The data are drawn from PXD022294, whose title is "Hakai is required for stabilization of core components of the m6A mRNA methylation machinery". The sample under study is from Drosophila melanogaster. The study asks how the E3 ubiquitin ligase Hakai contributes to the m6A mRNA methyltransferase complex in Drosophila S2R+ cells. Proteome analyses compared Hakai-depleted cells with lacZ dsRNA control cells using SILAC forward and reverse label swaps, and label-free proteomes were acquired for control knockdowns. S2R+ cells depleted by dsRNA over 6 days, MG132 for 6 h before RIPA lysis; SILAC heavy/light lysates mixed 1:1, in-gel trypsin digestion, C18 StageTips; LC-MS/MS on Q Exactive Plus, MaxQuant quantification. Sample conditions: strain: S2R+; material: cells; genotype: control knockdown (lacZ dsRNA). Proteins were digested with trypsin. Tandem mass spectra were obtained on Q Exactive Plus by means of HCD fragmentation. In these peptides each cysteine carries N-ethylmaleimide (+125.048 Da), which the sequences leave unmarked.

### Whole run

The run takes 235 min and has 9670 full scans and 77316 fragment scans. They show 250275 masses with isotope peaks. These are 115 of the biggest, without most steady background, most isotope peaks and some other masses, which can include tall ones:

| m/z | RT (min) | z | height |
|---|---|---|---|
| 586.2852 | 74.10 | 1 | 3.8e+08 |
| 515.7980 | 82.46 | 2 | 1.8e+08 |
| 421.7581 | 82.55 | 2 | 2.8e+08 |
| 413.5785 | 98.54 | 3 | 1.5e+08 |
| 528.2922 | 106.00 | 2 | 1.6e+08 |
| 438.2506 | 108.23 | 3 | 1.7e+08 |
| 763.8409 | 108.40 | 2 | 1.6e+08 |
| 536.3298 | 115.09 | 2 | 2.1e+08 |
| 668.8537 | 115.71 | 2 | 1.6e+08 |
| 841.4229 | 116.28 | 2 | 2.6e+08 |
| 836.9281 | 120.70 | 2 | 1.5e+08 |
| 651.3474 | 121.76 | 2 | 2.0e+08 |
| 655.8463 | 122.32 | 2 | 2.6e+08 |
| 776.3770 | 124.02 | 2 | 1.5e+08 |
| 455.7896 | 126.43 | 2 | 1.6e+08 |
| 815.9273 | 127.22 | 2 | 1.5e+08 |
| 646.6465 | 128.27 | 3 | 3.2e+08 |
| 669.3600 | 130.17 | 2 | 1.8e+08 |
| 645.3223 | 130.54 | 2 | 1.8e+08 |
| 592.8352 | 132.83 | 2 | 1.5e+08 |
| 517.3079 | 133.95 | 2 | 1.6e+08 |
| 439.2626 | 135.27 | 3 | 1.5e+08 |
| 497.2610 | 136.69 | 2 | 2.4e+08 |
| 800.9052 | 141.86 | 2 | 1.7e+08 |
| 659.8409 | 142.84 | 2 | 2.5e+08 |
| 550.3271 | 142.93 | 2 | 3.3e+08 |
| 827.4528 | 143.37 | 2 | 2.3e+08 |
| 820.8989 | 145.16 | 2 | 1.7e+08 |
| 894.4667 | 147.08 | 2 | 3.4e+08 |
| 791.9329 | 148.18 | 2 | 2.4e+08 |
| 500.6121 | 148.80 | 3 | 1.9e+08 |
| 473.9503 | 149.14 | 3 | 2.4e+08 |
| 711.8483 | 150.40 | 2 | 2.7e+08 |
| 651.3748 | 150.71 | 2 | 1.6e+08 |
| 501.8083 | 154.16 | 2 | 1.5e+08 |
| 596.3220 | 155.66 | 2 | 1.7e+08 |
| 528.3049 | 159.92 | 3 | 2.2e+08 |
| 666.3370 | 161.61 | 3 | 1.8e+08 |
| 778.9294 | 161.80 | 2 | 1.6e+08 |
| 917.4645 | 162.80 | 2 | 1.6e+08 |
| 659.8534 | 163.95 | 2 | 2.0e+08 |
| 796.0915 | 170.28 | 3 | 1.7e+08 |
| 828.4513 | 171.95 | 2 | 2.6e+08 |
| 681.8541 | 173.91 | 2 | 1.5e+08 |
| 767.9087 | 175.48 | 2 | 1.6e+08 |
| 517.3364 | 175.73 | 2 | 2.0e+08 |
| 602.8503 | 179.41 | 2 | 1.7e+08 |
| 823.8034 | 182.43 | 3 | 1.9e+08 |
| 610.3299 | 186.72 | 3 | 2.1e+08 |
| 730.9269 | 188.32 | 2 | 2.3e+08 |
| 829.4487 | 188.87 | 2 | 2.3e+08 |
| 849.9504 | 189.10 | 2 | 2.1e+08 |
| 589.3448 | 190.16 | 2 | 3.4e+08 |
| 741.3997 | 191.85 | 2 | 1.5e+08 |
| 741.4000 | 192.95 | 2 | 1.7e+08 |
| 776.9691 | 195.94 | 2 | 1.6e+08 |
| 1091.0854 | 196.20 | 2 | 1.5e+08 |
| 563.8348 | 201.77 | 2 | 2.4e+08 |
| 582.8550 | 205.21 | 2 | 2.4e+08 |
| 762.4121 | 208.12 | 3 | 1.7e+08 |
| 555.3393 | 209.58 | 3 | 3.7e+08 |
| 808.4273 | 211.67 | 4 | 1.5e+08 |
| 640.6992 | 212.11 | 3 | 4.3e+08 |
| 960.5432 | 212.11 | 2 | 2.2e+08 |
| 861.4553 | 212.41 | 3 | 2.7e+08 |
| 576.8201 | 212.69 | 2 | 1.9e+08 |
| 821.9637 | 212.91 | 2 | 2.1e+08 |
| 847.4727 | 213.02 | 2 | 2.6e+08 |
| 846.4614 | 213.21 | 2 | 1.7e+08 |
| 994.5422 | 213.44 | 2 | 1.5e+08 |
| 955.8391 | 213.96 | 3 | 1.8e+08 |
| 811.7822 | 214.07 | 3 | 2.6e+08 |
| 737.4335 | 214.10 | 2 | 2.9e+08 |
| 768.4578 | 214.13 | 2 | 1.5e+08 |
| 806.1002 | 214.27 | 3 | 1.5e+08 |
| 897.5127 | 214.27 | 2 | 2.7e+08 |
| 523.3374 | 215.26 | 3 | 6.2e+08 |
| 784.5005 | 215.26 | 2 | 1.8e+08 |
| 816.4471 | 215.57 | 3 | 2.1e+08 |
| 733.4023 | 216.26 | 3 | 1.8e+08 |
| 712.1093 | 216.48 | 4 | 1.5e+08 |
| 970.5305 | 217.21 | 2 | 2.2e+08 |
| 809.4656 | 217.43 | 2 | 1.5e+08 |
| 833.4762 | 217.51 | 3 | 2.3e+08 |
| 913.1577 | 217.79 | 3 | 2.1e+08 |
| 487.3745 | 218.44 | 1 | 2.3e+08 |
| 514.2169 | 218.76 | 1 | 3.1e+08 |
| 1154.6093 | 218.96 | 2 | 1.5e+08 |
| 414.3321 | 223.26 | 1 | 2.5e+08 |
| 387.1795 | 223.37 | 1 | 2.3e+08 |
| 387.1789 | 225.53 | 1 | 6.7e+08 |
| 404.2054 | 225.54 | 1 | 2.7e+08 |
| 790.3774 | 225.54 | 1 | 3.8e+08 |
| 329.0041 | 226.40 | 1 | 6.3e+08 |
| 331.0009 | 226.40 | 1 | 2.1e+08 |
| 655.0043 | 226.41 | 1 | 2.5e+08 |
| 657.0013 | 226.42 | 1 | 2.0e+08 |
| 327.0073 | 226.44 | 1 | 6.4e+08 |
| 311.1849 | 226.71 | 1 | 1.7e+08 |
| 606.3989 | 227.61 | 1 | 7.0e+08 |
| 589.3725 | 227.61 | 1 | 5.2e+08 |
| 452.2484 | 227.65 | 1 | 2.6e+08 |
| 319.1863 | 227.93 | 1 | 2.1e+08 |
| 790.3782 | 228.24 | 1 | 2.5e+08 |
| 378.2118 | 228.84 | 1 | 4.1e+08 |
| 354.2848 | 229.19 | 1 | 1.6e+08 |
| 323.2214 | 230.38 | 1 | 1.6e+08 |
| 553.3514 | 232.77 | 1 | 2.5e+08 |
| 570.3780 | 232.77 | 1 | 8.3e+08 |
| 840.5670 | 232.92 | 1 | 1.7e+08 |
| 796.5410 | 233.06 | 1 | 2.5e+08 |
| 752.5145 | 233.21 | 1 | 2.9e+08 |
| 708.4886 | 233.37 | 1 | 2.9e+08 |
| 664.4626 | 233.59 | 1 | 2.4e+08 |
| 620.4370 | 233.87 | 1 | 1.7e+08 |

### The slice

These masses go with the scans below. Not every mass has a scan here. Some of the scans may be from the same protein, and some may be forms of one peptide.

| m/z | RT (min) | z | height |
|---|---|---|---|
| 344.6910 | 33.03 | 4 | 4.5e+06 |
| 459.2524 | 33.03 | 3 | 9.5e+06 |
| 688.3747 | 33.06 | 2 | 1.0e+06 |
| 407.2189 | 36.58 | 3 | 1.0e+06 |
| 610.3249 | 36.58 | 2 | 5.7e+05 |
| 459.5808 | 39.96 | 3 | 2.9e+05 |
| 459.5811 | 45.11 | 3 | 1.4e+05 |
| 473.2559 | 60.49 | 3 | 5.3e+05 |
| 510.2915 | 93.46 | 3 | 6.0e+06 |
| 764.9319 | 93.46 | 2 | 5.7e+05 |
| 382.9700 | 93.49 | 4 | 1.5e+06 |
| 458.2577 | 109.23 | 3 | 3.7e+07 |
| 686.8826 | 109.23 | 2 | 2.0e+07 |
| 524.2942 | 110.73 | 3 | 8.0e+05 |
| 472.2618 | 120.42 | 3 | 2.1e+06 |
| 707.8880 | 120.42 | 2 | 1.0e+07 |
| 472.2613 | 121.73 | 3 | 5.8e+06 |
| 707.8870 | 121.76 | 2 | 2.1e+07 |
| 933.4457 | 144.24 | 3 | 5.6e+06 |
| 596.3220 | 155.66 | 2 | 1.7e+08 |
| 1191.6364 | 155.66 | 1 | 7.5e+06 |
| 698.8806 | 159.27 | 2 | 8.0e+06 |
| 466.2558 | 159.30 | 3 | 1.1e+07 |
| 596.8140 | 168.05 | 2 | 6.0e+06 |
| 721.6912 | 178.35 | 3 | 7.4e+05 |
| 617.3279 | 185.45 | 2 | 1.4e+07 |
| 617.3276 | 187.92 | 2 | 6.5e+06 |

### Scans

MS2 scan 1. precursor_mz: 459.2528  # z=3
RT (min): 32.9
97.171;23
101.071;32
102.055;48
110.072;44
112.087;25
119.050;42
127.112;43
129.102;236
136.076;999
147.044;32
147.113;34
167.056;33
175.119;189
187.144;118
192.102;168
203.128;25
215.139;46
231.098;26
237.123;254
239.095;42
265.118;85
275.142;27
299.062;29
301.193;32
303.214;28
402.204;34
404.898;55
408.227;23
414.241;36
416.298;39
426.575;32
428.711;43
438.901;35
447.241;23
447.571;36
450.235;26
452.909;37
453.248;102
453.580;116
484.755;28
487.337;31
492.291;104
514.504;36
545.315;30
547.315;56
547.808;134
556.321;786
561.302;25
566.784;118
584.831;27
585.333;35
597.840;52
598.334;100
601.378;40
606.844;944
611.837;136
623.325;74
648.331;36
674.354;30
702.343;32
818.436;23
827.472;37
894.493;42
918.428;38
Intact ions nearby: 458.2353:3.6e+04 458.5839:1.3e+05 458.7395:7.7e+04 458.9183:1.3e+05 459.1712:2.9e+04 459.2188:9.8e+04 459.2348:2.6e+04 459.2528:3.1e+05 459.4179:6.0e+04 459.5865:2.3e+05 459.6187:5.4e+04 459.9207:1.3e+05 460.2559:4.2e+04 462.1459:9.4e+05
Shortlist:
1. YTQRPENALKR - very strong
Interpreted peaks: [(175.119, "y1+ +R"), (303.214, "y2+ +K"), (416.298, "y3+ +L"), (487.337, "y4+ +A"), (601.378, "y5+ +N"), (301.193, "y5++"), (827.472, "y7+ +PE"), (414.241, "y7++"), (492.291, "y8++ +R"), (556.321, "y9++ +Q"), (606.844, "y10++ +T"), (404.898, "y10+++"), (265.118, "b2+ +YT"), (275.142, "b4++ +QR"), (547.315, "y9-H2O++"), (547.808, "y9-NH3++"), (597.840, "y10-H2O++"), (598.334, "y10-NH3++"), (237.123, "a2+"), (453.248, "precursor-H2O+++"), (453.580, "precursor-NH3+++"), (101.071, "imm. Q"), (102.055, "imm. E"), (112.087, "imm. R-NH3"), (136.076, "imm. Y")]

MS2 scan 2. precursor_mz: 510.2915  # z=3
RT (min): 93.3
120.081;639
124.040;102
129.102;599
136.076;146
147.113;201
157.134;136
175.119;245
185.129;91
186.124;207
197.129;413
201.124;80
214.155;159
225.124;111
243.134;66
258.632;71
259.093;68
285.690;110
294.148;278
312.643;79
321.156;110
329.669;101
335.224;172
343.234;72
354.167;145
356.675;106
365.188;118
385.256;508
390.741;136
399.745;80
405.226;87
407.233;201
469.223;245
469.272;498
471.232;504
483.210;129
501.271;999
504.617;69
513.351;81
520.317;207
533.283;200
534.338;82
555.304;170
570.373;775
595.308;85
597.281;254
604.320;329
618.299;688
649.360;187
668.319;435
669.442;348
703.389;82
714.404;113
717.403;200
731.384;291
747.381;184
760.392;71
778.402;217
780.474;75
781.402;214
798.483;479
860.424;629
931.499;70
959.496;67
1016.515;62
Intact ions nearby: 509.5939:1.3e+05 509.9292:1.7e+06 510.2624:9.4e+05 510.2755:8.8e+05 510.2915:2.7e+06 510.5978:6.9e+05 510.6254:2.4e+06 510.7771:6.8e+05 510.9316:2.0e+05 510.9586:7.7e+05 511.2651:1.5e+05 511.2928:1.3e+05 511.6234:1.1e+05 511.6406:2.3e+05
Shortlist:
1. RANEFIEVGKPLR - very strong
Interpreted peaks: [(175.119, "y1+ +R"), (385.256, "y3+ +PL"), (513.351, "y4+ +K"), (570.373, "y5+ +G"), (285.690, "y5++"), (669.442, "y6+ +V"), (335.224, "y6++"), (798.483, "y7+ +E"), (399.745, "y7++"), (471.232, "b4+"), (618.299, "b5+ +F"), (731.384, "b6+ +I"), (860.424, "b7+ +E"), (959.496, "b8+ +V"), (1016.515, "b9+ +G"), (780.474, "y7-H2O+"), (390.741, "y7-H2O++"), (703.389, "a6+"), (504.617, "precursor-NH3+++"), (186.124, "int GK"), (225.124, "int IE-H2O"), (243.134, "int IE"), (120.081, "imm. F")]
Likely interfering peptide: FKGNQTALAQFM(+15.99)R [z=3] - y3+ 469.223, y4+ 597.281, y5+ 668.319, b7+ 747.381, y6+ 781.402, b9+ 931.499

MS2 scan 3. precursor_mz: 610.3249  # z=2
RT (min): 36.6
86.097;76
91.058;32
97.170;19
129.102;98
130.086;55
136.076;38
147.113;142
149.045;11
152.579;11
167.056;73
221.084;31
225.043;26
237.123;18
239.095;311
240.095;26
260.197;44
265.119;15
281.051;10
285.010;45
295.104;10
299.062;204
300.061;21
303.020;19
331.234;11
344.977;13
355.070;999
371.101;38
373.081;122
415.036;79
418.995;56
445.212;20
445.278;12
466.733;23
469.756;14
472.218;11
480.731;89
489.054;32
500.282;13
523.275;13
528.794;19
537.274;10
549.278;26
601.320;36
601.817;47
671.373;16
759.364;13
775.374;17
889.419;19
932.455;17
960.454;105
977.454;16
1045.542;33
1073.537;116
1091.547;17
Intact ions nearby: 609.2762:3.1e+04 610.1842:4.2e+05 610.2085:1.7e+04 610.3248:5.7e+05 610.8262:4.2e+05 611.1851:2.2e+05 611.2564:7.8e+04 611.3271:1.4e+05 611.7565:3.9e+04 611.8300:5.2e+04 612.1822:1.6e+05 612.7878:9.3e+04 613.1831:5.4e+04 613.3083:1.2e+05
Compared with scan 1, this peptide measures about 156.10 Da lighter. Recurring here: that scan's b2+. Shifted by that mass: scan 1's y2+ to 147.113 (y1+ here), y3+ to 260.197 (y2+ here), y4+ to 331.234 (y3+ here), y5+ to 445.278 (y4+ here), y7+ to 671.373 (y6+ here).
Shortlist:
1. YTQRPENALK - very strong
Interpreted peaks: [(147.113, "y1+ +K"), (260.197, "y2+ +L"), (331.234, "y3+ +A"), (445.278, "y4+ +N"), (671.373, "y6+ +PE"), (528.794, "y9++ +TQR"), (265.119, "b2+ +YT"), (549.278, "b4+ +QR"), (775.374, "b6+ +PE"), (889.419, "b7+ +N"), (445.212, "b7++"), (960.454, "b8+ +A"), (480.731, "b8++"), (1073.537, "b9+ +L"), (537.274, "b9++"), (129.102, "y1-H2O+"), (130.086, "y1-NH3+"), (469.756, "y8-NH3++"), (472.218, "b8-NH3++"), (237.123, "a2+"), (932.455, "a8+"), (1045.542, "a9+"), (601.320, "precursor-H2O++"), (601.817, "precursor-NH3++"), (86.097, "imm. L/I"), (136.076, "imm. Y")]

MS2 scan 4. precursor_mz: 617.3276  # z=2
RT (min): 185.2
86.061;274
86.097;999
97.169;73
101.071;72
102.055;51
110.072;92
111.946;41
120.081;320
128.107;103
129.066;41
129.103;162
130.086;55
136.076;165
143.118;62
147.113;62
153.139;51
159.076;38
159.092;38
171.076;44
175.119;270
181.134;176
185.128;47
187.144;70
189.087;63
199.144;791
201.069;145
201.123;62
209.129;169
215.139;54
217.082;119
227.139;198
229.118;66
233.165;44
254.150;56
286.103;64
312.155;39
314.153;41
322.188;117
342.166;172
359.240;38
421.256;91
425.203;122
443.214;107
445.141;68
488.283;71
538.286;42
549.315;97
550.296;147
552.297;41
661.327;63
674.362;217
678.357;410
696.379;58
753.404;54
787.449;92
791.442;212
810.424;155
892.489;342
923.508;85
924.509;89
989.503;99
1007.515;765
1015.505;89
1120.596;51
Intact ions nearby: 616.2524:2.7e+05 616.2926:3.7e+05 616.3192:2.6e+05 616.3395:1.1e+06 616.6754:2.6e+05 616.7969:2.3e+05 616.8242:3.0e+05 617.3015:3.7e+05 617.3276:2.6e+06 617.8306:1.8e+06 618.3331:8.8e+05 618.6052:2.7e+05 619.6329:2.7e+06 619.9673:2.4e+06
Shortlist:
1. (+42.01)-ALDTLQEVFR - moderate
Interpreted peaks: [(175.119, "y1+ +R"), (322.188, "y2+ +F"), (421.256, "y3+ +V"), (550.296, "y4+ +E"), (678.357, "y5+ +Q"), (791.442, "y6+ +L"), (892.489, "y7+ +T"), (1007.515, "y8+ +D"), (1120.596, "y9+ +L"), (227.139, "b2+ +(+42.01)-AL"), (342.166, "b3+ +D"), (443.214, "b4+ +T"), (661.327, "y5-NH3+"), (989.503, "y8-H2O+"), (209.129, "b2-H2O+"), (425.203, "b4-H2O+"), (538.286, "b5-H2O+"), (86.061, "a1+"), (199.144, "a2+"), (187.144, "int TL-CO"), (189.087, "int DT-CO"), (201.123, "int LD-CO"), (215.139, "int TL"), (217.082, "int DT"), (229.118, "int LD"), (86.097, "imm. L/I"), (101.071, "imm. Q"), (102.055, "imm. E"), (120.081, "imm. F")]

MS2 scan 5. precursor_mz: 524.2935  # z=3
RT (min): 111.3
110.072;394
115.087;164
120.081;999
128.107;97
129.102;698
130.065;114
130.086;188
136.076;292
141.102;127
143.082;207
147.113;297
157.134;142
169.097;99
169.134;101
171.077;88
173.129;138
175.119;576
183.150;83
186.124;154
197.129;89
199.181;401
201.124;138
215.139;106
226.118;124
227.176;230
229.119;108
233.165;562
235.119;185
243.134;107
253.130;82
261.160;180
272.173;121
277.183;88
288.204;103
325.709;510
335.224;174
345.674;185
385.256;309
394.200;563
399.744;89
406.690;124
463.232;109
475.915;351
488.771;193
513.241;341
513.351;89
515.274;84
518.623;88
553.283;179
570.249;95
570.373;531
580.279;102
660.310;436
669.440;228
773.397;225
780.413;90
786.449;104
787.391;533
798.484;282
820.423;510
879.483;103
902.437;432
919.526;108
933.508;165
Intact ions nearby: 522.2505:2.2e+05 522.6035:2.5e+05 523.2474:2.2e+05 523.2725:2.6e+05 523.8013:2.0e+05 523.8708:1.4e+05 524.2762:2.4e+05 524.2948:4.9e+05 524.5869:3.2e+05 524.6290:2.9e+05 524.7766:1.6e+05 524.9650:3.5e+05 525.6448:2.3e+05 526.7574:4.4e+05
Relative to scan 2, this peptide measures about 42.01 Da heavier. Shared peaks include that scan's y1+, y3+, y4+, y5+, y6+, y6++, y7+ and y7++. Shifted by that mass: that scan's b4+ to 513.241, b5+ to 660.310, b6+ to 773.397, b7+ to 902.437.
Shortlist:
1. (+42.01)-RANEFIEVGKPLR - moderate
Interpreted peaks: [(175.119, "y1+ +R"), (288.204, "y2+ +L"), (385.256, "y3+ +P"), (513.351, "y4+ +K"), (570.373, "y5+ +G"), (669.440, "y6+ +V"), (335.224, "y6++"), (798.484, "y7+ +E"), (399.744, "y7++"), (513.241, "b4+"), (660.310, "b5+ +F"), (773.397, "b6+ +I"), (902.437, "b7+ +E"), (253.130, "b2-NH3+"), (518.623, "precursor-NH3+++"), (120.081, "imm. F")]

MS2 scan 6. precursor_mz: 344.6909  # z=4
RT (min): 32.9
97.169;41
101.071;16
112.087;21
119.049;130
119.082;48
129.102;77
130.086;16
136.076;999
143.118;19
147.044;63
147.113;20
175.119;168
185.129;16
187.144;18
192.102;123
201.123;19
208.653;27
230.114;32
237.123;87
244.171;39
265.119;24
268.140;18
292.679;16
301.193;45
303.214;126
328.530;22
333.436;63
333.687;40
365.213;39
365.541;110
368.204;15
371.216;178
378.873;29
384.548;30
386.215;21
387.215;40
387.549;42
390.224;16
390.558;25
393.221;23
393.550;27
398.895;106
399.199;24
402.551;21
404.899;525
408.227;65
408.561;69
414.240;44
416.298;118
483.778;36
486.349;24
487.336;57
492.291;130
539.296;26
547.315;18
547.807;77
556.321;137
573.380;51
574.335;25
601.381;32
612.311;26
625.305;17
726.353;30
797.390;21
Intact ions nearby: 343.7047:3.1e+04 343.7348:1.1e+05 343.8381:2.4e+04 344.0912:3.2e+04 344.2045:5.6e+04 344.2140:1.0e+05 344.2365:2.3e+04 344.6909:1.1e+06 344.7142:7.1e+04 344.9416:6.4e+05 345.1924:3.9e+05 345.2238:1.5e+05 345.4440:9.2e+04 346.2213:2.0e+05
Same neutral mass as scan 1, at another charge and at about the same time. Recurring here: that scan's y3+, y4+, y5+, y5++, y7++, y8++, y9++ and y10+++.
Shortlist:
1. YTQRPENALKR - very strong
Interpreted peaks: [(175.119, "y1+ +R"), (303.214, "y2+ +K"), (416.298, "y3+ +L"), (208.653, "y3++"), (487.336, "y4+ +A"), (244.171, "y4++"), (601.381, "y5+ +N"), (301.193, "y5++"), (414.240, "y7++ +PE"), (492.291, "y8++ +R"), (328.530, "y8+++"), (556.321, "y9++ +Q"), (371.216, "y9+++"), (404.899, "y10+++ +T"), (265.119, "b2+ +YT"), (292.679, "y5-NH3++"), (483.778, "y8-NH3++"), (547.315, "y9-H2O++"), (547.807, "y9-NH3++"), (237.123, "a2+"), (185.129, "int AL"), (230.114, "int TQ"), (368.204, "int TQR-H2O"), (386.215, "int TQR"), (101.071, "imm. Q"), (112.087, "imm. R-NH3"), (136.076, "imm. Y")]

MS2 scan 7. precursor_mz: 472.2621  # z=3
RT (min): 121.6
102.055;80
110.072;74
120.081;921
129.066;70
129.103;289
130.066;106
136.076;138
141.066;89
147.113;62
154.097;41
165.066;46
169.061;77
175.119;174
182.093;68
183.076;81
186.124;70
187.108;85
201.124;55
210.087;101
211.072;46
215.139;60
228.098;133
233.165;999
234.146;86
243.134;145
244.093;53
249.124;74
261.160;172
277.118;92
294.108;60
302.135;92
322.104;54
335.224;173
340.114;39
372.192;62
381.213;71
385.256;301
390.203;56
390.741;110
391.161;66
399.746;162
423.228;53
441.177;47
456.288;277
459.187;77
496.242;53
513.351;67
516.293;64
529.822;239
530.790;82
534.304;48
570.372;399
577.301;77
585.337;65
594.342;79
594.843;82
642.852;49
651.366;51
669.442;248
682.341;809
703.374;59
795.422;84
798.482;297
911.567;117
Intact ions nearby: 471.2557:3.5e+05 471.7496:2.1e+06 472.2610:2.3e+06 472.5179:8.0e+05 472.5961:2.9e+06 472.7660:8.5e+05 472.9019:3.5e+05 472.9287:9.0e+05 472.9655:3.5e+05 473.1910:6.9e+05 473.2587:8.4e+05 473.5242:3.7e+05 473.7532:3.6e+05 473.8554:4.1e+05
Compared with scan 2, the neutral mass is about 114.09 Da lighter. Recurring here: that scan's y1+, y3+, y4+, y5+, y6+, y6++, y7+ and y7++.
Shortlist:
1. (+42.01)-ANEFIEVGKPLR - moderate
Interpreted peaks: [(175.119, "y1+ +R"), (385.256, "y3+ +PL"), (513.351, "y4+ +K"), (570.372, "y5+ +G"), (669.442, "y6+ +V"), (335.224, "y6++"), (798.482, "y7+ +E"), (399.746, "y7++"), (911.567, "y8+ +I"), (456.288, "y8++"), (529.822, "y9++ +F"), (594.342, "y10++ +E"), (651.366, "y11++ +N"), (228.098, "b2+ +(+42.01)-AN"), (390.741, "y7-H2O++"), (585.337, "y10-H2O++"), (642.852, "y11-NH3++"), (210.087, "b2-H2O+"), (211.072, "b2-NH3+"), (340.114, "b3-NH3+"), (186.124, "int GK"), (215.139, "int IE-CO"), (233.165, "int FI-CO"), (243.134, "int IE"), (244.093, "int NE"), (249.124, "int EF-CO"), (261.160, "int FI"), (277.118, "int EF"), (372.192, "int EFI-H2O"), (390.203, "int EFI"), (391.161, "int NEF"), (102.055, "imm. E"), (120.081, "imm. F"), (594.843, "y10++ isotope")]

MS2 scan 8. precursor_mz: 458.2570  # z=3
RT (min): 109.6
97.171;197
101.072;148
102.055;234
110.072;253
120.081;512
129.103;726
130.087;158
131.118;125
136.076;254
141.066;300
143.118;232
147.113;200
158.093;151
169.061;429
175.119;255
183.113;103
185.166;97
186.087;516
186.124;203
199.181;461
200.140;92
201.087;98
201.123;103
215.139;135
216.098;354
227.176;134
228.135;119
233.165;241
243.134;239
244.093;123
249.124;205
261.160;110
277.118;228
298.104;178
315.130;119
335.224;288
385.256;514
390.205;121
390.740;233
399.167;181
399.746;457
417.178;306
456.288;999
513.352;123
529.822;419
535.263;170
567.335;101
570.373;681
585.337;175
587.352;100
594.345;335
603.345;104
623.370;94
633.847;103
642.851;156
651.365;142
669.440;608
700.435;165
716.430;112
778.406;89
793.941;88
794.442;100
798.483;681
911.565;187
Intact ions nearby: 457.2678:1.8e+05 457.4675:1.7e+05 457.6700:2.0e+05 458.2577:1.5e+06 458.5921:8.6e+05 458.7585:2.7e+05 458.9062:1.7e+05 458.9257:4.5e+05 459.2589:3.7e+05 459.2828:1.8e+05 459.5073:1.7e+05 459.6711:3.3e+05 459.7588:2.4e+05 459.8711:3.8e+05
Compared with scan 2, this peptide measures about 156.10 Da lighter. Recurring here: that scan's y1+, y3+, y4+, y5+, y6+, y6++, y7+ and y7++. Moved by the same mass: scan 2's b4+ to 315.130 (b3+ here).
Shortlist:
1. ANEFIEVGKPLR - very strong
Interpreted peaks: [(175.119, "y1+ +R"), (385.256, "y3+ +PL"), (513.352, "y4+ +K"), (570.373, "y5+ +G"), (669.440, "y6+ +V"), (335.224, "y6++"), (798.483, "y7+ +E"), (399.746, "y7++"), (911.565, "y8+ +I"), (456.288, "y8++"), (529.822, "y9++ +F"), (594.345, "y10++ +E"), (651.365, "y11++ +N"), (186.087, "b2+ +AN"), (315.130, "b3+ +E"), (390.740, "y7-H2O++"), (585.337, "y10-H2O++"), (642.851, "y11-NH3++"), (169.061, "b2-NH3+"), (298.104, "b3-NH3+"), (158.093, "a2+"), (186.124, "int GK"), (215.139, "int IE-CO"), (216.098, "int NE-CO"), (233.165, "int FI-CO"), (243.134, "int IE"), (244.093, "int NE"), (249.124, "int EF-CO"), (261.160, "int FI"), (277.118, "int EF"), (390.205, "int EFI"), (102.055, "imm. E"), (120.081, "imm. F")]

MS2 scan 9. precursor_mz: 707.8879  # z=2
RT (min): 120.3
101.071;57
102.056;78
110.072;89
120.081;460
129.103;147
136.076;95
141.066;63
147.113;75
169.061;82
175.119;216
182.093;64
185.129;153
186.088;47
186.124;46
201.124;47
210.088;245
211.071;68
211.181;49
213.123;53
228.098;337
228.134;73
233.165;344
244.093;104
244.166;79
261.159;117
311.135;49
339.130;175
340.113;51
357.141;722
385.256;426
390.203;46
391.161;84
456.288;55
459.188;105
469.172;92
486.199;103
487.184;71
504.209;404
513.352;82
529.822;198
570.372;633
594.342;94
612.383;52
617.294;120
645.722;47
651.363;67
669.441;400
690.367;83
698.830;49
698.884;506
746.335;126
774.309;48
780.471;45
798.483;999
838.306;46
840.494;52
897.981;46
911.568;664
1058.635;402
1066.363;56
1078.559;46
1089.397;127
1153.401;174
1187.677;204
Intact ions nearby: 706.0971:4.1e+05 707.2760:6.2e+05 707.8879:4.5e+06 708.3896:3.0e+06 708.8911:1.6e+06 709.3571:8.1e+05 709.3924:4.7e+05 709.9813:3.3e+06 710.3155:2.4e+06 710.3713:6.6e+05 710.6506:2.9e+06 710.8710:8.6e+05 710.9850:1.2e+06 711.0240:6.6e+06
Compared with scan 8, this peptide measures about 42.01 Da heavier. Recurring here: scan 8's y5+, y6+, y7+, y8+, y8++, y9++, y10++ and y11++. Shifted by that mass: scan 8's b2+ to 228.098, b3+ to 357.141.
Shortlist:
1. (+42.01)-ANEFIEVGKPLR - moderate
Interpreted peaks: [(175.119, "y1+ +R"), (385.256, "y3+ +PL"), (513.352, "y4+ +K"), (570.372, "y5+ +G"), (669.441, "y6+ +V"), (798.483, "y7+ +E"), (911.568, "y8+ +I"), (456.288, "y8++"), (1058.635, "y9+ +F"), (529.822, "y9++"), (1187.677, "y10+ +E"), (594.342, "y10++"), (651.363, "y11++ +N"), (228.098, "b2+ +(+42.01)-AN"), (357.141, "b3+ +E"), (504.209, "b4+ +F"), (617.294, "b5+ +I"), (746.335, "b6+ +E"), (780.471, "y7-H2O+"), (210.088, "b2-H2O+"), (211.071, "b2-NH3+"), (339.130, "b3-H2O+"), (340.113, "b3-NH3+"), (486.199, "b4-H2O+"), (487.184, "b4-NH3+"), (698.884, "precursor-H2O++"), (186.124, "int GK"), (233.165, "int FI-CO"), (244.093, "int NE"), (261.159, "int FI"), (390.203, "int EFI"), (391.161, "int NEF"), (102.056, "imm. E"), (120.081, "imm. F")]

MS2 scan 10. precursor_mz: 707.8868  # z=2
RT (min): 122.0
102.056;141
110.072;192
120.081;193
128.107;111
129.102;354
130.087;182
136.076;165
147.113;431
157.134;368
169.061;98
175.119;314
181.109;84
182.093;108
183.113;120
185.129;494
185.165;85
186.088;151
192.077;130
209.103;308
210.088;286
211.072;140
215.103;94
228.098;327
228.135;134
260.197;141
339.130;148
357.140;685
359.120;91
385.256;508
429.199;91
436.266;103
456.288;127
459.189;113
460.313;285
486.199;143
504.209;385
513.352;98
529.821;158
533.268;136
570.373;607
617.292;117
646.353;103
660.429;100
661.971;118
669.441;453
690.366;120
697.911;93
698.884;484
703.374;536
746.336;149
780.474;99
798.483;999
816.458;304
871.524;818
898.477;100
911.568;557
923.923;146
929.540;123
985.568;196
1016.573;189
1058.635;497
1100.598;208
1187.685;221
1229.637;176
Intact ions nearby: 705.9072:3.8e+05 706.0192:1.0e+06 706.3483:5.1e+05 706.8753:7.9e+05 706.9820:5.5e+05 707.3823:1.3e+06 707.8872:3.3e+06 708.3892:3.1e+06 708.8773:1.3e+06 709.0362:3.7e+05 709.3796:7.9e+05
Against scan 8, the neutral mass is about 42.01 Da heavier. The peaks in common include scan 8's y3+, y4+, y5+, y6+, y7+, y8+, y8++ and y9++. Moved by the same mass: that scan's b2+ to 228.098, b3+ to 357.140.
Shortlist:
1. (+42.01)-ANEFIEVGKPLR - moderate
Interpreted peaks: [(175.119, "y1+ +R"), (385.256, "y3+ +PL"), (513.352, "y4+ +K"), (570.373, "y5+ +G"), (669.441, "y6+ +V"), (798.483, "y7+ +E"), (911.568, "y8+ +I"), (456.288, "y8++"), (1058.635, "y9+ +F"), (529.821, "y9++"), (1187.685, "y10+ +E"), (228.098, "b2+ +(+42.01)-AN"), (357.140, "b3+ +E"), (504.209, "b4+ +F"), (617.292, "b5+ +I"), (746.336, "b6+ +E"), (780.474, "y7-H2O+"), (210.088, "b2-H2O+"), (211.072, "b2-NH3+"), (339.130, "b3-H2O+"), (486.199, "b4-H2O+"), (698.884, "precursor-H2O++"), (102.056, "imm. E"), (120.081, "imm. F")]

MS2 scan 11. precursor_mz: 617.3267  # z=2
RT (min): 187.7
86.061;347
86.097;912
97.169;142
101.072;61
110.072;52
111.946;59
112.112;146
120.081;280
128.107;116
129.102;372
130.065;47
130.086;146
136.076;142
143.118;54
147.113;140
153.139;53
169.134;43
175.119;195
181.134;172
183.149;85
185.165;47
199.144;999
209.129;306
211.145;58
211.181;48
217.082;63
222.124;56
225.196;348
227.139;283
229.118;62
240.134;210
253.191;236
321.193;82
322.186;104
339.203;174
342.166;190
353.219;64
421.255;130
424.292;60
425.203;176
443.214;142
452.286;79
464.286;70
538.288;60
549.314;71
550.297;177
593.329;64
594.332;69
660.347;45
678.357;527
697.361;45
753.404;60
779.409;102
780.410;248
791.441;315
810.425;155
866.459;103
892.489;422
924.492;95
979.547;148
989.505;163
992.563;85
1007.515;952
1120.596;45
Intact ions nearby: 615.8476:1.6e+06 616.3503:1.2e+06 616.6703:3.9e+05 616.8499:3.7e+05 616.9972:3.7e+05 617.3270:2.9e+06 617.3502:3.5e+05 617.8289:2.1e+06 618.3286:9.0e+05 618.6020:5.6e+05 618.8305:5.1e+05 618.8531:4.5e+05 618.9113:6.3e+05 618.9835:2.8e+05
Shortlist:
1. (+42.01)-ALDTLQEVFR - strong
Interpreted peaks: [(175.119, "y1+ +R"), (322.186, "y2+ +F"), (421.255, "y3+ +V"), (550.297, "y4+ +E"), (678.357, "y5+ +Q"), (791.441, "y6+ +L"), (892.489, "y7+ +T"), (1007.515, "y8+ +D"), (1120.596, "y9+ +L"), (227.139, "b2+ +(+42.01)-AL"), (342.166, "b3+ +D"), (443.214, "b4+ +T"), (660.347, "y5-H2O+"), (989.505, "y8-H2O+"), (209.129, "b2-H2O+"), (425.203, "b4-H2O+"), (538.288, "b5-H2O+"), (86.061, "a1+"), (199.144, "a2+"), (217.082, "int DT"), (229.118, "int LD"), (86.097, "imm. L/I"), (101.072, "imm. Q"), (120.081, "imm. F")]

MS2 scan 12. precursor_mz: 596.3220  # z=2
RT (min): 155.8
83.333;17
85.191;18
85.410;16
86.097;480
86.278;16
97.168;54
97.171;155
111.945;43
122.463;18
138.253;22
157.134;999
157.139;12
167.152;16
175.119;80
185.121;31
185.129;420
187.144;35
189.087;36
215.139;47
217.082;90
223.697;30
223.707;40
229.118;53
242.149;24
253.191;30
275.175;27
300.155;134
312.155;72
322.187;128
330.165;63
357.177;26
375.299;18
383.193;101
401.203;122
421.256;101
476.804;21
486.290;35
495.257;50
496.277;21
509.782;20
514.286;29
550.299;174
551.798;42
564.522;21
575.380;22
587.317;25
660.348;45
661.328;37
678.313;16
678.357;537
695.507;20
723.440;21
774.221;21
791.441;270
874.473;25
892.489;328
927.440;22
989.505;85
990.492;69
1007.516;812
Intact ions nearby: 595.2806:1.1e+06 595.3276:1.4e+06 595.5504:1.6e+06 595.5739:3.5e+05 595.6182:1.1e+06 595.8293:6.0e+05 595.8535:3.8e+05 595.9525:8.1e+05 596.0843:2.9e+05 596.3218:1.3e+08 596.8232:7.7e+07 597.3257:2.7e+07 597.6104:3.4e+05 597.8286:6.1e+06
Relative to scan 11, this peptide measures about 42.01 Da lighter. Recurring here: scan 11's y1+, y2+, y3+, y4+, y5+, y6+, y7+ and y8+. Shifted by that mass: that scan's b2+ to 185.129, b3+ to 300.155, b4+ to 401.203.
Shortlist:
1. ALDTLQEVFR - very strong
Interpreted peaks: [(175.119, "y1+ +R"), (322.187, "y2+ +F"), (421.256, "y3+ +V"), (550.299, "y4+ +E"), (678.357, "y5+ +Q"), (791.441, "y6+ +L"), (892.489, "y7+ +T"), (1007.516, "y8+ +D"), (185.129, "b2+ +AL"), (300.155, "b3+ +D"), (401.203, "b4+ +T"), (514.286, "b5+ +L"), (660.348, "y5-H2O+"), (661.328, "y5-NH3+"), (874.473, "y7-H2O+"), (989.505, "y8-H2O+"), (990.492, "y8-NH3+"), (495.257, "y8-H2O++"), (551.798, "y9-H2O++"), (383.193, "b4-H2O+"), (496.277, "b5-H2O+"), (157.134, "a2+"), (486.290, "a5+"), (587.317, "precursor-H2O++"), (187.144, "int TL-CO"), (189.087, "int DT-CO"), (215.139, "int TL"), (217.082, "int DT"), (229.118, "int LD"), (242.149, "int LQ"), (312.155, "int LDT-H2O"), (330.165, "int LDT"), (357.177, "int QEV"), (86.097, "imm. L/I")]

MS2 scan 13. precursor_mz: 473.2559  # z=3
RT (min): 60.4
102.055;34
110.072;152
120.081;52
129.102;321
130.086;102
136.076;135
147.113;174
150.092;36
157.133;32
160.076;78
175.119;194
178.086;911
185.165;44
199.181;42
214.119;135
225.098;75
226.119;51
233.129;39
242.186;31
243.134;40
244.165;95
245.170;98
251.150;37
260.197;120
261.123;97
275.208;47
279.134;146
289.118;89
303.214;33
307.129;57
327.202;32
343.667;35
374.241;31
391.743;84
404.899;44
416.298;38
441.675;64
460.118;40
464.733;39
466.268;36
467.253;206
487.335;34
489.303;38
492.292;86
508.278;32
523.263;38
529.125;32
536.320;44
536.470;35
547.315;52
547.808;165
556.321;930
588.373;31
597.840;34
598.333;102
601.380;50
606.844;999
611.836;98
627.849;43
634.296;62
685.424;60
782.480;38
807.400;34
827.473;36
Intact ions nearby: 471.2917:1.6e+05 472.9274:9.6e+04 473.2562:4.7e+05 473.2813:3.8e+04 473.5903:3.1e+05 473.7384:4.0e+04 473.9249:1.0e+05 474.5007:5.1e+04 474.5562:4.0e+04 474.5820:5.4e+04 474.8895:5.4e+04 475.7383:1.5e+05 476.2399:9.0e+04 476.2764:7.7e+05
Compared with scan 1, the neutral mass is about 42.01 Da heavier. The peaks in common include that scan's y3+, y4+, y5+, y7+, y8++, y9++, y10++ and y10+++. Shifted by that mass: that scan's b2+ to 307.129.
Shortlist:
1. (+42.01)-YTQRPENALKR - moderate
Interpreted peaks: [(175.119, "y1+ +R"), (303.214, "y2+ +K"), (416.298, "y3+ +L"), (487.335, "y4+ +A"), (601.380, "y5+ +N"), (827.473, "y7+ +PE"), (492.292, "y8++ +R"), (556.321, "y9++ +Q"), (606.844, "y10++ +T"), (404.899, "y10+++"), (307.129, "b2+ +(+42.01)-YT"), (547.315, "y9-H2O++"), (547.808, "y9-NH3++"), (597.840, "y10-H2O++"), (598.333, "y10-NH3++"), (289.118, "b2-H2O+"), (178.086, "a1+"), (279.134, "a2+"), (467.253, "precursor-H2O+++"), (242.186, "int LK"), (102.055, "imm. E"), (136.076, "imm. Y")]

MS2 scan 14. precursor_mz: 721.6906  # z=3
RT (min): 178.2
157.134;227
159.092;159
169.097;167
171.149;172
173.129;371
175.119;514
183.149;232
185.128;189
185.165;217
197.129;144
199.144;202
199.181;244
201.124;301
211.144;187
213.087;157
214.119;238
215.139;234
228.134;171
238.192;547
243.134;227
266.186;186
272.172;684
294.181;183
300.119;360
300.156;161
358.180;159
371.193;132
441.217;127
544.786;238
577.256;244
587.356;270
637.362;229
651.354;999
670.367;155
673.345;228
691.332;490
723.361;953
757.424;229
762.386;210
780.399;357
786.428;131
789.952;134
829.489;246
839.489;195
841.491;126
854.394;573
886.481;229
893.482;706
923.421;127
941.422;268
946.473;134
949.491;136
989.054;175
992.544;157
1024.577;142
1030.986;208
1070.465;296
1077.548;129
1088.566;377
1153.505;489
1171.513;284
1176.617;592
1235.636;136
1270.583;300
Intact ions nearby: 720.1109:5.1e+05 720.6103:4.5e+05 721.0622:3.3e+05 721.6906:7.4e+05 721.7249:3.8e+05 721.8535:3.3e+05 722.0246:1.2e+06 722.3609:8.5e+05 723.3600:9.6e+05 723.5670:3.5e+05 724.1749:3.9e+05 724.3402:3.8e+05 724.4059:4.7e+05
Shortlist:
1. RWNYAYSETVIEPLM(+15.99)FK - very strong
Interpreted peaks: [(294.181, "y2+ +FK"), (441.217, "y3+ +M(+15.99)"), (651.354, "y5+ +PL"), (780.399, "y6+ +E"), (893.482, "y7+ +I"), (992.544, "y8+ +V"), (691.332, "b5+"), (854.394, "b6+ +Y"), (941.422, "b7+ +S"), (1070.465, "b8+ +E"), (1171.513, "b9+ +T"), (1270.583, "b10+ +V"), (587.356, "y5-CH4SO+"), (762.386, "y6-H2O+"), (923.421, "b7-H2O+"), (1153.505, "b9-H2O+"), (577.256, "b9-H2O++"), (358.180, "int PLM(+15.99)"), (159.092, "imm. W")]

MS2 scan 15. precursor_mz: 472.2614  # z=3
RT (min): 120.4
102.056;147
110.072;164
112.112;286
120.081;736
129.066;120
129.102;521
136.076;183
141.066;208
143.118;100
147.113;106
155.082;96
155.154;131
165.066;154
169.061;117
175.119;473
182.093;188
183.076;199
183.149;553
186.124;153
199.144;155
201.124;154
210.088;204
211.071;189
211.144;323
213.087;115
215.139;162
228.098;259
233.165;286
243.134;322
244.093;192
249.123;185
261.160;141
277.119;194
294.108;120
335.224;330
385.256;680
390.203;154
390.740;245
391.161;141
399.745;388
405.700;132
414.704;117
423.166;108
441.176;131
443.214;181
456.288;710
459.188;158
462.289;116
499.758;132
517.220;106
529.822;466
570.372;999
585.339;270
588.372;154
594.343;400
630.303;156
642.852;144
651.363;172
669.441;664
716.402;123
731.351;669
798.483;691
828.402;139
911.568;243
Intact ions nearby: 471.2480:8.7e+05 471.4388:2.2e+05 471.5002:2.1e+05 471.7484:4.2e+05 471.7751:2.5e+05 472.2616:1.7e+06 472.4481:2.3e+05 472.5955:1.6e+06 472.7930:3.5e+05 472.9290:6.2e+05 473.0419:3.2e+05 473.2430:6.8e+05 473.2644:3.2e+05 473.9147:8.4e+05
Relative to scan 8, this peptide measures about 42.01 Da heavier. Recurring here: scan 8's y6++, y7+, y7++, y8+, y8++, y9++, y10++ and y11++. Moved by the same mass: scan 8's b2+ to 228.098.
Shortlist:
1. (+42.01)-ANEFIEVGKPLR - weak
Interpreted peaks: [(175.119, "y1+ +R"), (385.256, "y3+ +PL"), (570.372, "y5+ +GK"), (669.441, "y6+ +V"), (335.224, "y6++"), (798.483, "y7+ +E"), (399.745, "y7++"), (911.568, "y8+ +I"), (456.288, "y8++"), (529.822, "y9++ +F"), (594.343, "y10++ +E"), (651.363, "y11++ +N"), (228.098, "b2+ +(+42.01)-AN"), (390.740, "y7-H2O++"), (585.339, "y10-H2O++"), (642.852, "y11-NH3++"), (210.088, "b2-H2O+"), (211.071, "b2-NH3+"), (183.149, "int PL-CO"), (186.124, "int GK"), (211.144, "int PL"), (215.139, "int IE-CO"), (233.165, "int FI-CO"), (243.134, "int IE"), (244.093, "int NE"), (249.123, "int EF-CO"), (261.160, "int FI"), (277.119, "int EF"), (390.203, "int EFI"), (391.161, "int NEF"), (102.056, "imm. E"), (120.081, "imm. F")]

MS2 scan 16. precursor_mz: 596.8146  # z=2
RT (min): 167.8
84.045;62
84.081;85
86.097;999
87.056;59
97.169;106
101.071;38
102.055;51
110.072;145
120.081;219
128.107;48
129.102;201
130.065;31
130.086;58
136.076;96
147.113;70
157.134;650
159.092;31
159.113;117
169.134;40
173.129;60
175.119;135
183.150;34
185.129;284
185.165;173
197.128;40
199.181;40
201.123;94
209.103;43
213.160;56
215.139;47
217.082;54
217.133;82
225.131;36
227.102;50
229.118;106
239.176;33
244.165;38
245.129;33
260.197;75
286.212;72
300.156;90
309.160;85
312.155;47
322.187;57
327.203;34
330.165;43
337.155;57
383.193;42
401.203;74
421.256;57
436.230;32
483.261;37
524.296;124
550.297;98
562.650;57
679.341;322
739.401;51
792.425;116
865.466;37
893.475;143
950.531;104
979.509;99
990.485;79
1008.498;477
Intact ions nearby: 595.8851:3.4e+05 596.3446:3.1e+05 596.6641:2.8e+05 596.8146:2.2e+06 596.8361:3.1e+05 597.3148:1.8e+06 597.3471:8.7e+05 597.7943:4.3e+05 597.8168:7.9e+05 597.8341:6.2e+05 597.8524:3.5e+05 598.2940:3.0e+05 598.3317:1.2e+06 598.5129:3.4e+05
Compared with scan 12, this peptide measures about 0.99 Da heavier. Recurring here: that scan's b2+, b3+, b4+, y1+, y2+, y3+ and y4+. Shifted by that mass: that scan's y5+ to 679.341, y6+ to 792.425, y7+ to 893.475, y8+ to 1008.498.
Shortlist:
1. ALDTLQ(+0.98)EVFR - very strong
Interpreted peaks: [(175.119, "y1+ +R"), (322.187, "y2+ +F"), (421.256, "y3+ +V"), (550.297, "y4+ +E"), (679.341, "y5+ +Q(+0.98)"), (792.425, "y6+ +L"), (893.475, "y7+ +T"), (1008.498, "y8+ +D"), (185.129, "b2+ +AL"), (300.156, "b3+ +D"), (401.203, "b4+ +T"), (990.485, "y8-H2O+"), (383.193, "b4-H2O+"), (157.134, "a2+"), (197.128, "int TL-H2O"), (201.123, "int LD-CO"), (215.139, "int TL"), (217.082, "int DT"), (229.118, "int LD"), (312.155, "int LDT-H2O"), (330.165, "int LDT"), (84.045, "imm. E-H2O"), (86.097, "imm. L/I"), (102.055, "imm. E"), (120.081, "imm. F")]

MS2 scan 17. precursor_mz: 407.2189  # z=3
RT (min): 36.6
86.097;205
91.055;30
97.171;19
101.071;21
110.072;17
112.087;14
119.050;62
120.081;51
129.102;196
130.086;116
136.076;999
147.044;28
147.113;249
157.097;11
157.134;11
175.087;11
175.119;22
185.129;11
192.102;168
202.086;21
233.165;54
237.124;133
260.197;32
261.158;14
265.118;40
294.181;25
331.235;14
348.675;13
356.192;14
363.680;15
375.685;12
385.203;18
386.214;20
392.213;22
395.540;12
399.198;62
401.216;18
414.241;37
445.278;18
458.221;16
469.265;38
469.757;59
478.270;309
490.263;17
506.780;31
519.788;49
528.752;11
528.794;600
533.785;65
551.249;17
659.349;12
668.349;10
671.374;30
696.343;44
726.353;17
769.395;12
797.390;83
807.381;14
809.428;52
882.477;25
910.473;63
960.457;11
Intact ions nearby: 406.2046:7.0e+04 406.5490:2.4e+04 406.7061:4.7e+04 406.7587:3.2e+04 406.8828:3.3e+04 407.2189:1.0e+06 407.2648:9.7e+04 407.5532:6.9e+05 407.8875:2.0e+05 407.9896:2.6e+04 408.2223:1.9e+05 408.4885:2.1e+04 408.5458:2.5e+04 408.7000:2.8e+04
Same neutral mass as scan 3, at another charge and at about the same time. Shared peaks include scan 3's b2+, b8+, y1+, y2+, y3+, y4+, y6+ and y9++.
Shortlist:
1. YTQRPENALK - very strong
Interpreted peaks: [(147.113, "y1+ +K"), (260.197, "y2+ +L"), (331.235, "y3+ +A"), (445.278, "y4+ +N"), (671.374, "y6+ +PE"), (414.241, "y7++ +R"), (478.270, "y8++ +Q"), (528.794, "y9++ +T"), (265.118, "b2+ +YT"), (960.457, "b8+"), (129.102, "y1-H2O+"), (130.086, "y1-NH3+"), (469.265, "y8-H2O++"), (469.757, "y8-NH3++"), (519.788, "y9-H2O++"), (237.124, "a2+"), (401.216, "precursor-H2O+++"), (157.134, "int AL-CO"), (185.129, "int AL"), (386.214, "int TQR"), (86.097, "imm. L/I"), (101.071, "imm. Q"), (112.087, "imm. R-NH3"), (136.076, "imm. Y")]

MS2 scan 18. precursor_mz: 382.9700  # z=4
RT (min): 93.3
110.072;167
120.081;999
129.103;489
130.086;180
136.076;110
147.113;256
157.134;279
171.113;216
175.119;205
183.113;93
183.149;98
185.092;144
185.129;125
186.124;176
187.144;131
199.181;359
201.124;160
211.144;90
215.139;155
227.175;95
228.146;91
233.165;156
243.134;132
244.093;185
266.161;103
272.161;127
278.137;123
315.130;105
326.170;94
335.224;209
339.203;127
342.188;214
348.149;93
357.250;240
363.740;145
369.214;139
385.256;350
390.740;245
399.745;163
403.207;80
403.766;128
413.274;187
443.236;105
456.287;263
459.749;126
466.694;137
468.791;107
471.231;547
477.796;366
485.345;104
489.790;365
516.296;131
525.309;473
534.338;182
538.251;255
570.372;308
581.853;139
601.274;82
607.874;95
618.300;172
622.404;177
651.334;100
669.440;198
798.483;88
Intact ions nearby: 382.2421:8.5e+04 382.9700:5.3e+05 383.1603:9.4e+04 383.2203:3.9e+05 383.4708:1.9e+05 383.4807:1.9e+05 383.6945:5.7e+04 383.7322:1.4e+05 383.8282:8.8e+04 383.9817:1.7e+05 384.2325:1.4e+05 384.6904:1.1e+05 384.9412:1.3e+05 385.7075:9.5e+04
The same neutral mass as scan 2, at another charge and at about the same time. The peaks in common include that scan's b5+, y1+, y3+, y5+, y6+, y6++, y7+ and y7++.
Shortlist:
1. RANEFIEVGKPLR - very strong
Interpreted peaks: [(175.119, "y1+ +R"), (385.256, "y3+ +PL"), (570.372, "y5+ +GK"), (669.440, "y6+ +V"), (335.224, "y6++"), (798.483, "y7+ +E"), (399.745, "y7++"), (456.287, "y8++ +I"), (228.146, "b2+ +RA"), (342.188, "b3+ +N"), (471.231, "b4+ +E"), (618.300, "b5+ +F"), (390.740, "y7-H2O++"), (601.274, "b5-NH3+"), (443.236, "a4+"), (315.130, "int ANE"), (120.081, "imm. F")]

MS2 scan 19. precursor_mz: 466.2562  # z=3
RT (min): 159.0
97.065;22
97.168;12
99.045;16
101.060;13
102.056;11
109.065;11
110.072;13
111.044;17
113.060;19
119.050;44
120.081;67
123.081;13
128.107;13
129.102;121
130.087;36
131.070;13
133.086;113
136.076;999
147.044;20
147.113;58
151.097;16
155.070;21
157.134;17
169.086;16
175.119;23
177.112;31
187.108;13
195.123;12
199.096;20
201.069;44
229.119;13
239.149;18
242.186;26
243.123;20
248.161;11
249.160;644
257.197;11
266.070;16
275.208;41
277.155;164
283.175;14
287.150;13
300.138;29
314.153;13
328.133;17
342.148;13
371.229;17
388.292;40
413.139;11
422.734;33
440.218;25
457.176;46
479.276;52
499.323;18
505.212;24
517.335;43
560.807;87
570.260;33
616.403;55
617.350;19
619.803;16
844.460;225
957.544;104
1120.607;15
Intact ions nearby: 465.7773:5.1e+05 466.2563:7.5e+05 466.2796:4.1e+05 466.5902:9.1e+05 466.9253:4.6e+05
Shortlist:
1. YLYLCVELKK - very strong
Interpreted peaks: [(147.113, "y1+ +K"), (275.208, "y2+ +K"), (388.292, "y3+ +L"), (517.335, "y4+ +E"), (616.403, "y5+ +V"), (844.460, "y6+ +C"), (422.734, "y6++"), (957.544, "y7+ +L"), (479.276, "y7++"), (1120.607, "y8+ +Y"), (560.807, "y8++"), (617.350, "y9++ +L"), (277.155, "b2+ +YL"), (440.218, "b3+ +Y"), (129.102, "y1-H2O+"), (130.087, "y1-NH3+"), (257.197, "y2-H2O+"), (499.323, "y4-H2O+"), (249.160, "a2+"), (229.119, "int VE"), (242.186, "int LK"), (300.138, "int CV-CO"), (314.153, "int LC-CO"), (328.133, "int CV"), (342.148, "int LC"), (371.229, "int ELK"), (457.176, "int CVE"), (505.212, "int YLC"), (570.260, "int LCVE"), (102.056, "imm. E"), (136.076, "imm. Y")]

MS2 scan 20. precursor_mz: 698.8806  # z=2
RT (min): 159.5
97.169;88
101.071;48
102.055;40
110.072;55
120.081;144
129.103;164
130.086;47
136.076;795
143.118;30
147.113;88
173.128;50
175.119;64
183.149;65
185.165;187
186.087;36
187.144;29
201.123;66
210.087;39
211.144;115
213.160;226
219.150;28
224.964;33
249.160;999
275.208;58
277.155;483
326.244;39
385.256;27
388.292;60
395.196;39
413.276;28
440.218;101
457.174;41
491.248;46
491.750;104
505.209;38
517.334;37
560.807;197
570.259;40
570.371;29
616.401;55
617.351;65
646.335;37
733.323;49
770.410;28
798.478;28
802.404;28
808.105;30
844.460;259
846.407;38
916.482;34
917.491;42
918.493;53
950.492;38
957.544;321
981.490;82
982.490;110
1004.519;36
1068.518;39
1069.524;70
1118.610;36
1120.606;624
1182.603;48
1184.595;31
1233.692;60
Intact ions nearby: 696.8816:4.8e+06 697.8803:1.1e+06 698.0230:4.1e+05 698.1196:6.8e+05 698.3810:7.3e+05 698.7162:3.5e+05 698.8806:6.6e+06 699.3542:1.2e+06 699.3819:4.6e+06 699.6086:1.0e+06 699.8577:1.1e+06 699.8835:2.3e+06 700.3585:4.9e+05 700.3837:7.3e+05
Same neutral mass as scan 19, in a different charge state and at about the same time. Shared peaks include that scan's y3+, y4+, y5+, y6+, y7+, y8+, y8++ and y9++.
Shortlist:
1. YLYLCVELKK - very strong
Interpreted peaks: [(147.113, "y1+ +K"), (275.208, "y2+ +K"), (388.292, "y3+ +L"), (517.334, "y4+ +E"), (616.401, "y5+ +V"), (844.460, "y6+ +C"), (957.544, "y7+ +L"), (1120.606, "y8+ +Y"), (560.807, "y8++"), (1233.692, "y9+ +L"), (617.351, "y9++"), (277.155, "b2+ +YL"), (440.218, "b3+ +Y"), (129.103, "y1-H2O+"), (130.086, "y1-NH3+"), (249.160, "a2+"), (457.174, "int CVE"), (505.209, "int YLC"), (570.259, "int LCVE"), (102.055, "imm. E"), (136.076, "imm. Y")]

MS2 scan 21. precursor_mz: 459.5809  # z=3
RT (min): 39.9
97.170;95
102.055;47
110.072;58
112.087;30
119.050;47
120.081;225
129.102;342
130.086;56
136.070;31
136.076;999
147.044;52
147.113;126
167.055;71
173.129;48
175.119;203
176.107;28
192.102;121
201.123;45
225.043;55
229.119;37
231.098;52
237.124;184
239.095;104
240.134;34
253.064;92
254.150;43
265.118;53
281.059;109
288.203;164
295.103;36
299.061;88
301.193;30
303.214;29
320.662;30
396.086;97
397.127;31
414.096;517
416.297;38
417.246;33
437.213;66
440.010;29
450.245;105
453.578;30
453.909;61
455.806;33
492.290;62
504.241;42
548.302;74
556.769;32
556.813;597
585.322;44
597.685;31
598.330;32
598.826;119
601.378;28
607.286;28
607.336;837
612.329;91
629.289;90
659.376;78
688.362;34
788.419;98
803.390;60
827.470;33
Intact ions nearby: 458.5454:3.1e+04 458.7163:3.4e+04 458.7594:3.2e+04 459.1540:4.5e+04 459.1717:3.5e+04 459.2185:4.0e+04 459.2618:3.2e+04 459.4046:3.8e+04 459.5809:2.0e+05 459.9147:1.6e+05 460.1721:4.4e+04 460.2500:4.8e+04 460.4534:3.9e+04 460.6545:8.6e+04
Against scan 1, the neutral mass is about 0.98 Da heavier. Shared peaks include scan 1's b2+, y1+, y2+, y3+, y5+, y5++, y7+ and y8++. Shifted by that mass, divided by the ion's charge: that scan's y9++ to 556.813, y10++ to 607.336.
Shortlist:
1. YTQ(+0.98)RPENALKR - very strong
Interpreted peaks: [(175.119, "y1+ +R"), (303.214, "y2+ +K"), (416.297, "y3+ +L"), (601.378, "y5+ +NA"), (301.193, "y5++"), (827.470, "y7+ +PE"), (492.290, "y8++ +R"), (556.813, "y9++ +Q(+0.98)"), (607.336, "y10++ +T"), (265.118, "b2+ +YT"), (548.302, "y9-NH3++"), (598.330, "y10-H2O++"), (598.826, "y10-NH3++"), (237.124, "a2+"), (453.578, "precursor-H2O+++"), (453.909, "precursor-NH3+++"), (231.098, "int TQ(+0.98)"), (102.055, "imm. E"), (112.087, "imm. R-NH3"), (136.076, "imm. Y")]

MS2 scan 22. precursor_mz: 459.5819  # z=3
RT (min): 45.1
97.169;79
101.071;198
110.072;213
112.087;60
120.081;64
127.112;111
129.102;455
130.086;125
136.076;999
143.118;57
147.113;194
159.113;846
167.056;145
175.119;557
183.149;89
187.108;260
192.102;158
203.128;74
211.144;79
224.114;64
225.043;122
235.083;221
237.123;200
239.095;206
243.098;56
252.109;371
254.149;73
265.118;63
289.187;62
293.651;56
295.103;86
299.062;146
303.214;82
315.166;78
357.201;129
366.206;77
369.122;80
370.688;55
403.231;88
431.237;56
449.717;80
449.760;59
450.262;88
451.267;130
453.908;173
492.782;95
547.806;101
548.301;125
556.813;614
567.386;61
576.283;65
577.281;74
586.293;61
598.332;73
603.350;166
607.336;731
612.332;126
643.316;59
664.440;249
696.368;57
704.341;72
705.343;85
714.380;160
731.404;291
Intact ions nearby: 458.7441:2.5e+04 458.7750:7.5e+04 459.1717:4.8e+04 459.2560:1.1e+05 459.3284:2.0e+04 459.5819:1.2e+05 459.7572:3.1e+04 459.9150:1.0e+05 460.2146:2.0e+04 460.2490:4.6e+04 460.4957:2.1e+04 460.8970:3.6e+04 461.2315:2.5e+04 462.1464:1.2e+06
The same precursor as scan 21, but 5 min later. A modification may sit on another residue here, which would move the fragments between the two sites. The peaks in common include that scan's b2+, y1+, y2+, y9++ and y10++.
Shortlist:
1. YTQRPEN(+0.98)ALKR - moderate
Interpreted peaks: [(175.119, "y1+ +R"), (303.214, "y2+ +K"), (731.404, "y6+"), (366.206, "y6++"), (492.782, "y8++ +RP"), (556.813, "y9++ +Q"), (607.336, "y10++ +T"), (265.118, "b2+ +YT"), (714.380, "y6-NH3+"), (357.201, "y6-H2O++"), (547.806, "y9-H2O++"), (548.301, "y9-NH3++"), (598.332, "y10-H2O++"), (237.123, "a2+"), (453.908, "precursor-NH3+++"), (101.071, "imm. Q"), (112.087, "imm. R-NH3"), (136.076, "imm. Y")]

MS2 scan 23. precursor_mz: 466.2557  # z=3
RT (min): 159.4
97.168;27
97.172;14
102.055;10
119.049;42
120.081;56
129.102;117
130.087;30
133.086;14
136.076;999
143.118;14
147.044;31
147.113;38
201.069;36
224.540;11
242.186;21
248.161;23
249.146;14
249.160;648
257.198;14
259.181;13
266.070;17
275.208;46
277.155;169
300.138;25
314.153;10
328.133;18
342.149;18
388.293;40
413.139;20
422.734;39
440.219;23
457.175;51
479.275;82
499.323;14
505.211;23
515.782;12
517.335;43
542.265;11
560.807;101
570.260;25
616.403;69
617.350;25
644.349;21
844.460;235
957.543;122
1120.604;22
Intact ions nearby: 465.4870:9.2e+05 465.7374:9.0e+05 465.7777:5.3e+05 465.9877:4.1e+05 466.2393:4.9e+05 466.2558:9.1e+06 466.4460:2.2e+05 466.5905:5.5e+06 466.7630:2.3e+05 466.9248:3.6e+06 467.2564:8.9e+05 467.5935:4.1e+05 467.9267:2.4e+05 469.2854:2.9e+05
Same neutral mass as scan 20, at another charge and at about the same time. Shared peaks include scan 20's y3+, y4+, y5+, y6+, y7+, y8+, y8++ and y9++.
Shortlist:
1. YLYLCVELKK - very strong
Interpreted peaks: [(147.113, "y1+ +K"), (275.208, "y2+ +K"), (388.293, "y3+ +L"), (517.335, "y4+ +E"), (616.403, "y5+ +V"), (844.460, "y6+ +C"), (422.734, "y6++"), (957.543, "y7+ +L"), (479.275, "y7++"), (1120.604, "y8+ +Y"), (560.807, "y8++"), (617.350, "y9++ +L"), (277.155, "b2+ +YL"), (440.219, "b3+ +Y"), (129.102, "y1-H2O+"), (130.087, "y1-NH3+"), (257.198, "y2-H2O+"), (499.323, "y4-H2O+"), (249.160, "a2+"), (242.186, "int LK"), (300.138, "int CV-CO"), (314.153, "int LC-CO"), (328.133, "int CV"), (342.149, "int LC"), (457.175, "int CVE"), (505.211, "int YLC"), (570.260, "int LCVE"), (102.055, "imm. E"), (136.076, "imm. Y")]

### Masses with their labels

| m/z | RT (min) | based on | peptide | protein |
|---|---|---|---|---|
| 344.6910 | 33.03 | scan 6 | YTQRPENALKR | eIF3a |
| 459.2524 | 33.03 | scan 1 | YTQRPENALKR | eIF3a |
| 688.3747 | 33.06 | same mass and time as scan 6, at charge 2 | YTQRPENALKR | eIF3a |
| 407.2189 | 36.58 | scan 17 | YTQRPENALK | eIF3a |
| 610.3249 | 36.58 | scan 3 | YTQRPENALK | eIF3a |
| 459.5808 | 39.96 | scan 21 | YTQ(+0.98)RPENALKR | eIF3a |
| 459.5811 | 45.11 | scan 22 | YTQRPEN(+0.98)ALKR (uncertain) | eIF3a, if the peptide is right |
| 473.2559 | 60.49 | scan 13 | (+42.01)-YTQRPENALKR (uncertain) | eIF3a, if the peptide is right |
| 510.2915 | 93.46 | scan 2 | RANEFIEVGKPLR | eIF3a |
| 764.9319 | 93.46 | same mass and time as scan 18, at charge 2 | RANEFIEVGKPLR | eIF3a |
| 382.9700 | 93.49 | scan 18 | RANEFIEVGKPLR | eIF3a |
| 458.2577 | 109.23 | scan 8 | ANEFIEVGKPLR | eIF3a |
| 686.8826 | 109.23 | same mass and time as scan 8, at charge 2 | ANEFIEVGKPLR | eIF3a |
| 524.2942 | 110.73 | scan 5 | (+42.01)-RANEFIEVGKPLR (uncertain) | eIF3a, if the peptide is right |
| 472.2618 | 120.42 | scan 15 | (+42.01)-ANEFIEVGKPLR (uncertain) | eIF3a, if the peptide is right |
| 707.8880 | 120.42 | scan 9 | (+42.01)-ANEFIEVGKPLR (uncertain) | eIF3a, if the peptide is right |
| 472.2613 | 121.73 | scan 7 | (+42.01)-ANEFIEVGKPLR (uncertain) | eIF3a, if the peptide is right |
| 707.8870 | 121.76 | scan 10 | (+42.01)-ANEFIEVGKPLR (uncertain) | eIF3a, if the peptide is right |
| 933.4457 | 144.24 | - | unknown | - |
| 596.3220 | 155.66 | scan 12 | ALDTLQEVFR | eIF3a |
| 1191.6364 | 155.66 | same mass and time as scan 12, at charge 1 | ALDTLQEVFR | eIF3a |
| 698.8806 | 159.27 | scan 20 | YLYLCVELKK | eIF3a |
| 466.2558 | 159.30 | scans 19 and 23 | YLYLCVELKK | eIF3a |
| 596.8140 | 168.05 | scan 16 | ALDTLQ(+0.98)EVFR | eIF3a |
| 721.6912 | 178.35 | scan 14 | RWNYAYSETVIEPLM(+15.99)FK | eIF3a |
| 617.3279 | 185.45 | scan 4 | (+42.01)-ALDTLQEVFR (uncertain) | eIF3a, if the peptide is right |
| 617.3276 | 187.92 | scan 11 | (+42.01)-ALDTLQEVFR | eIF3a |

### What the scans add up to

- Scans 1, 2, 3, 6, 8, 11, 12, 14, 16, 17, 18, 19, 20, 21 and 23: 7 peptides of Eukaryotic translation initiation factor 3 subunit A (eIF3a, Q9VN25). These scans cover residues 4-36 and 39-65 of its 1140 residues. Scans 4, 5, 7, 9, 10, 13, 15 and 22 may belong here too.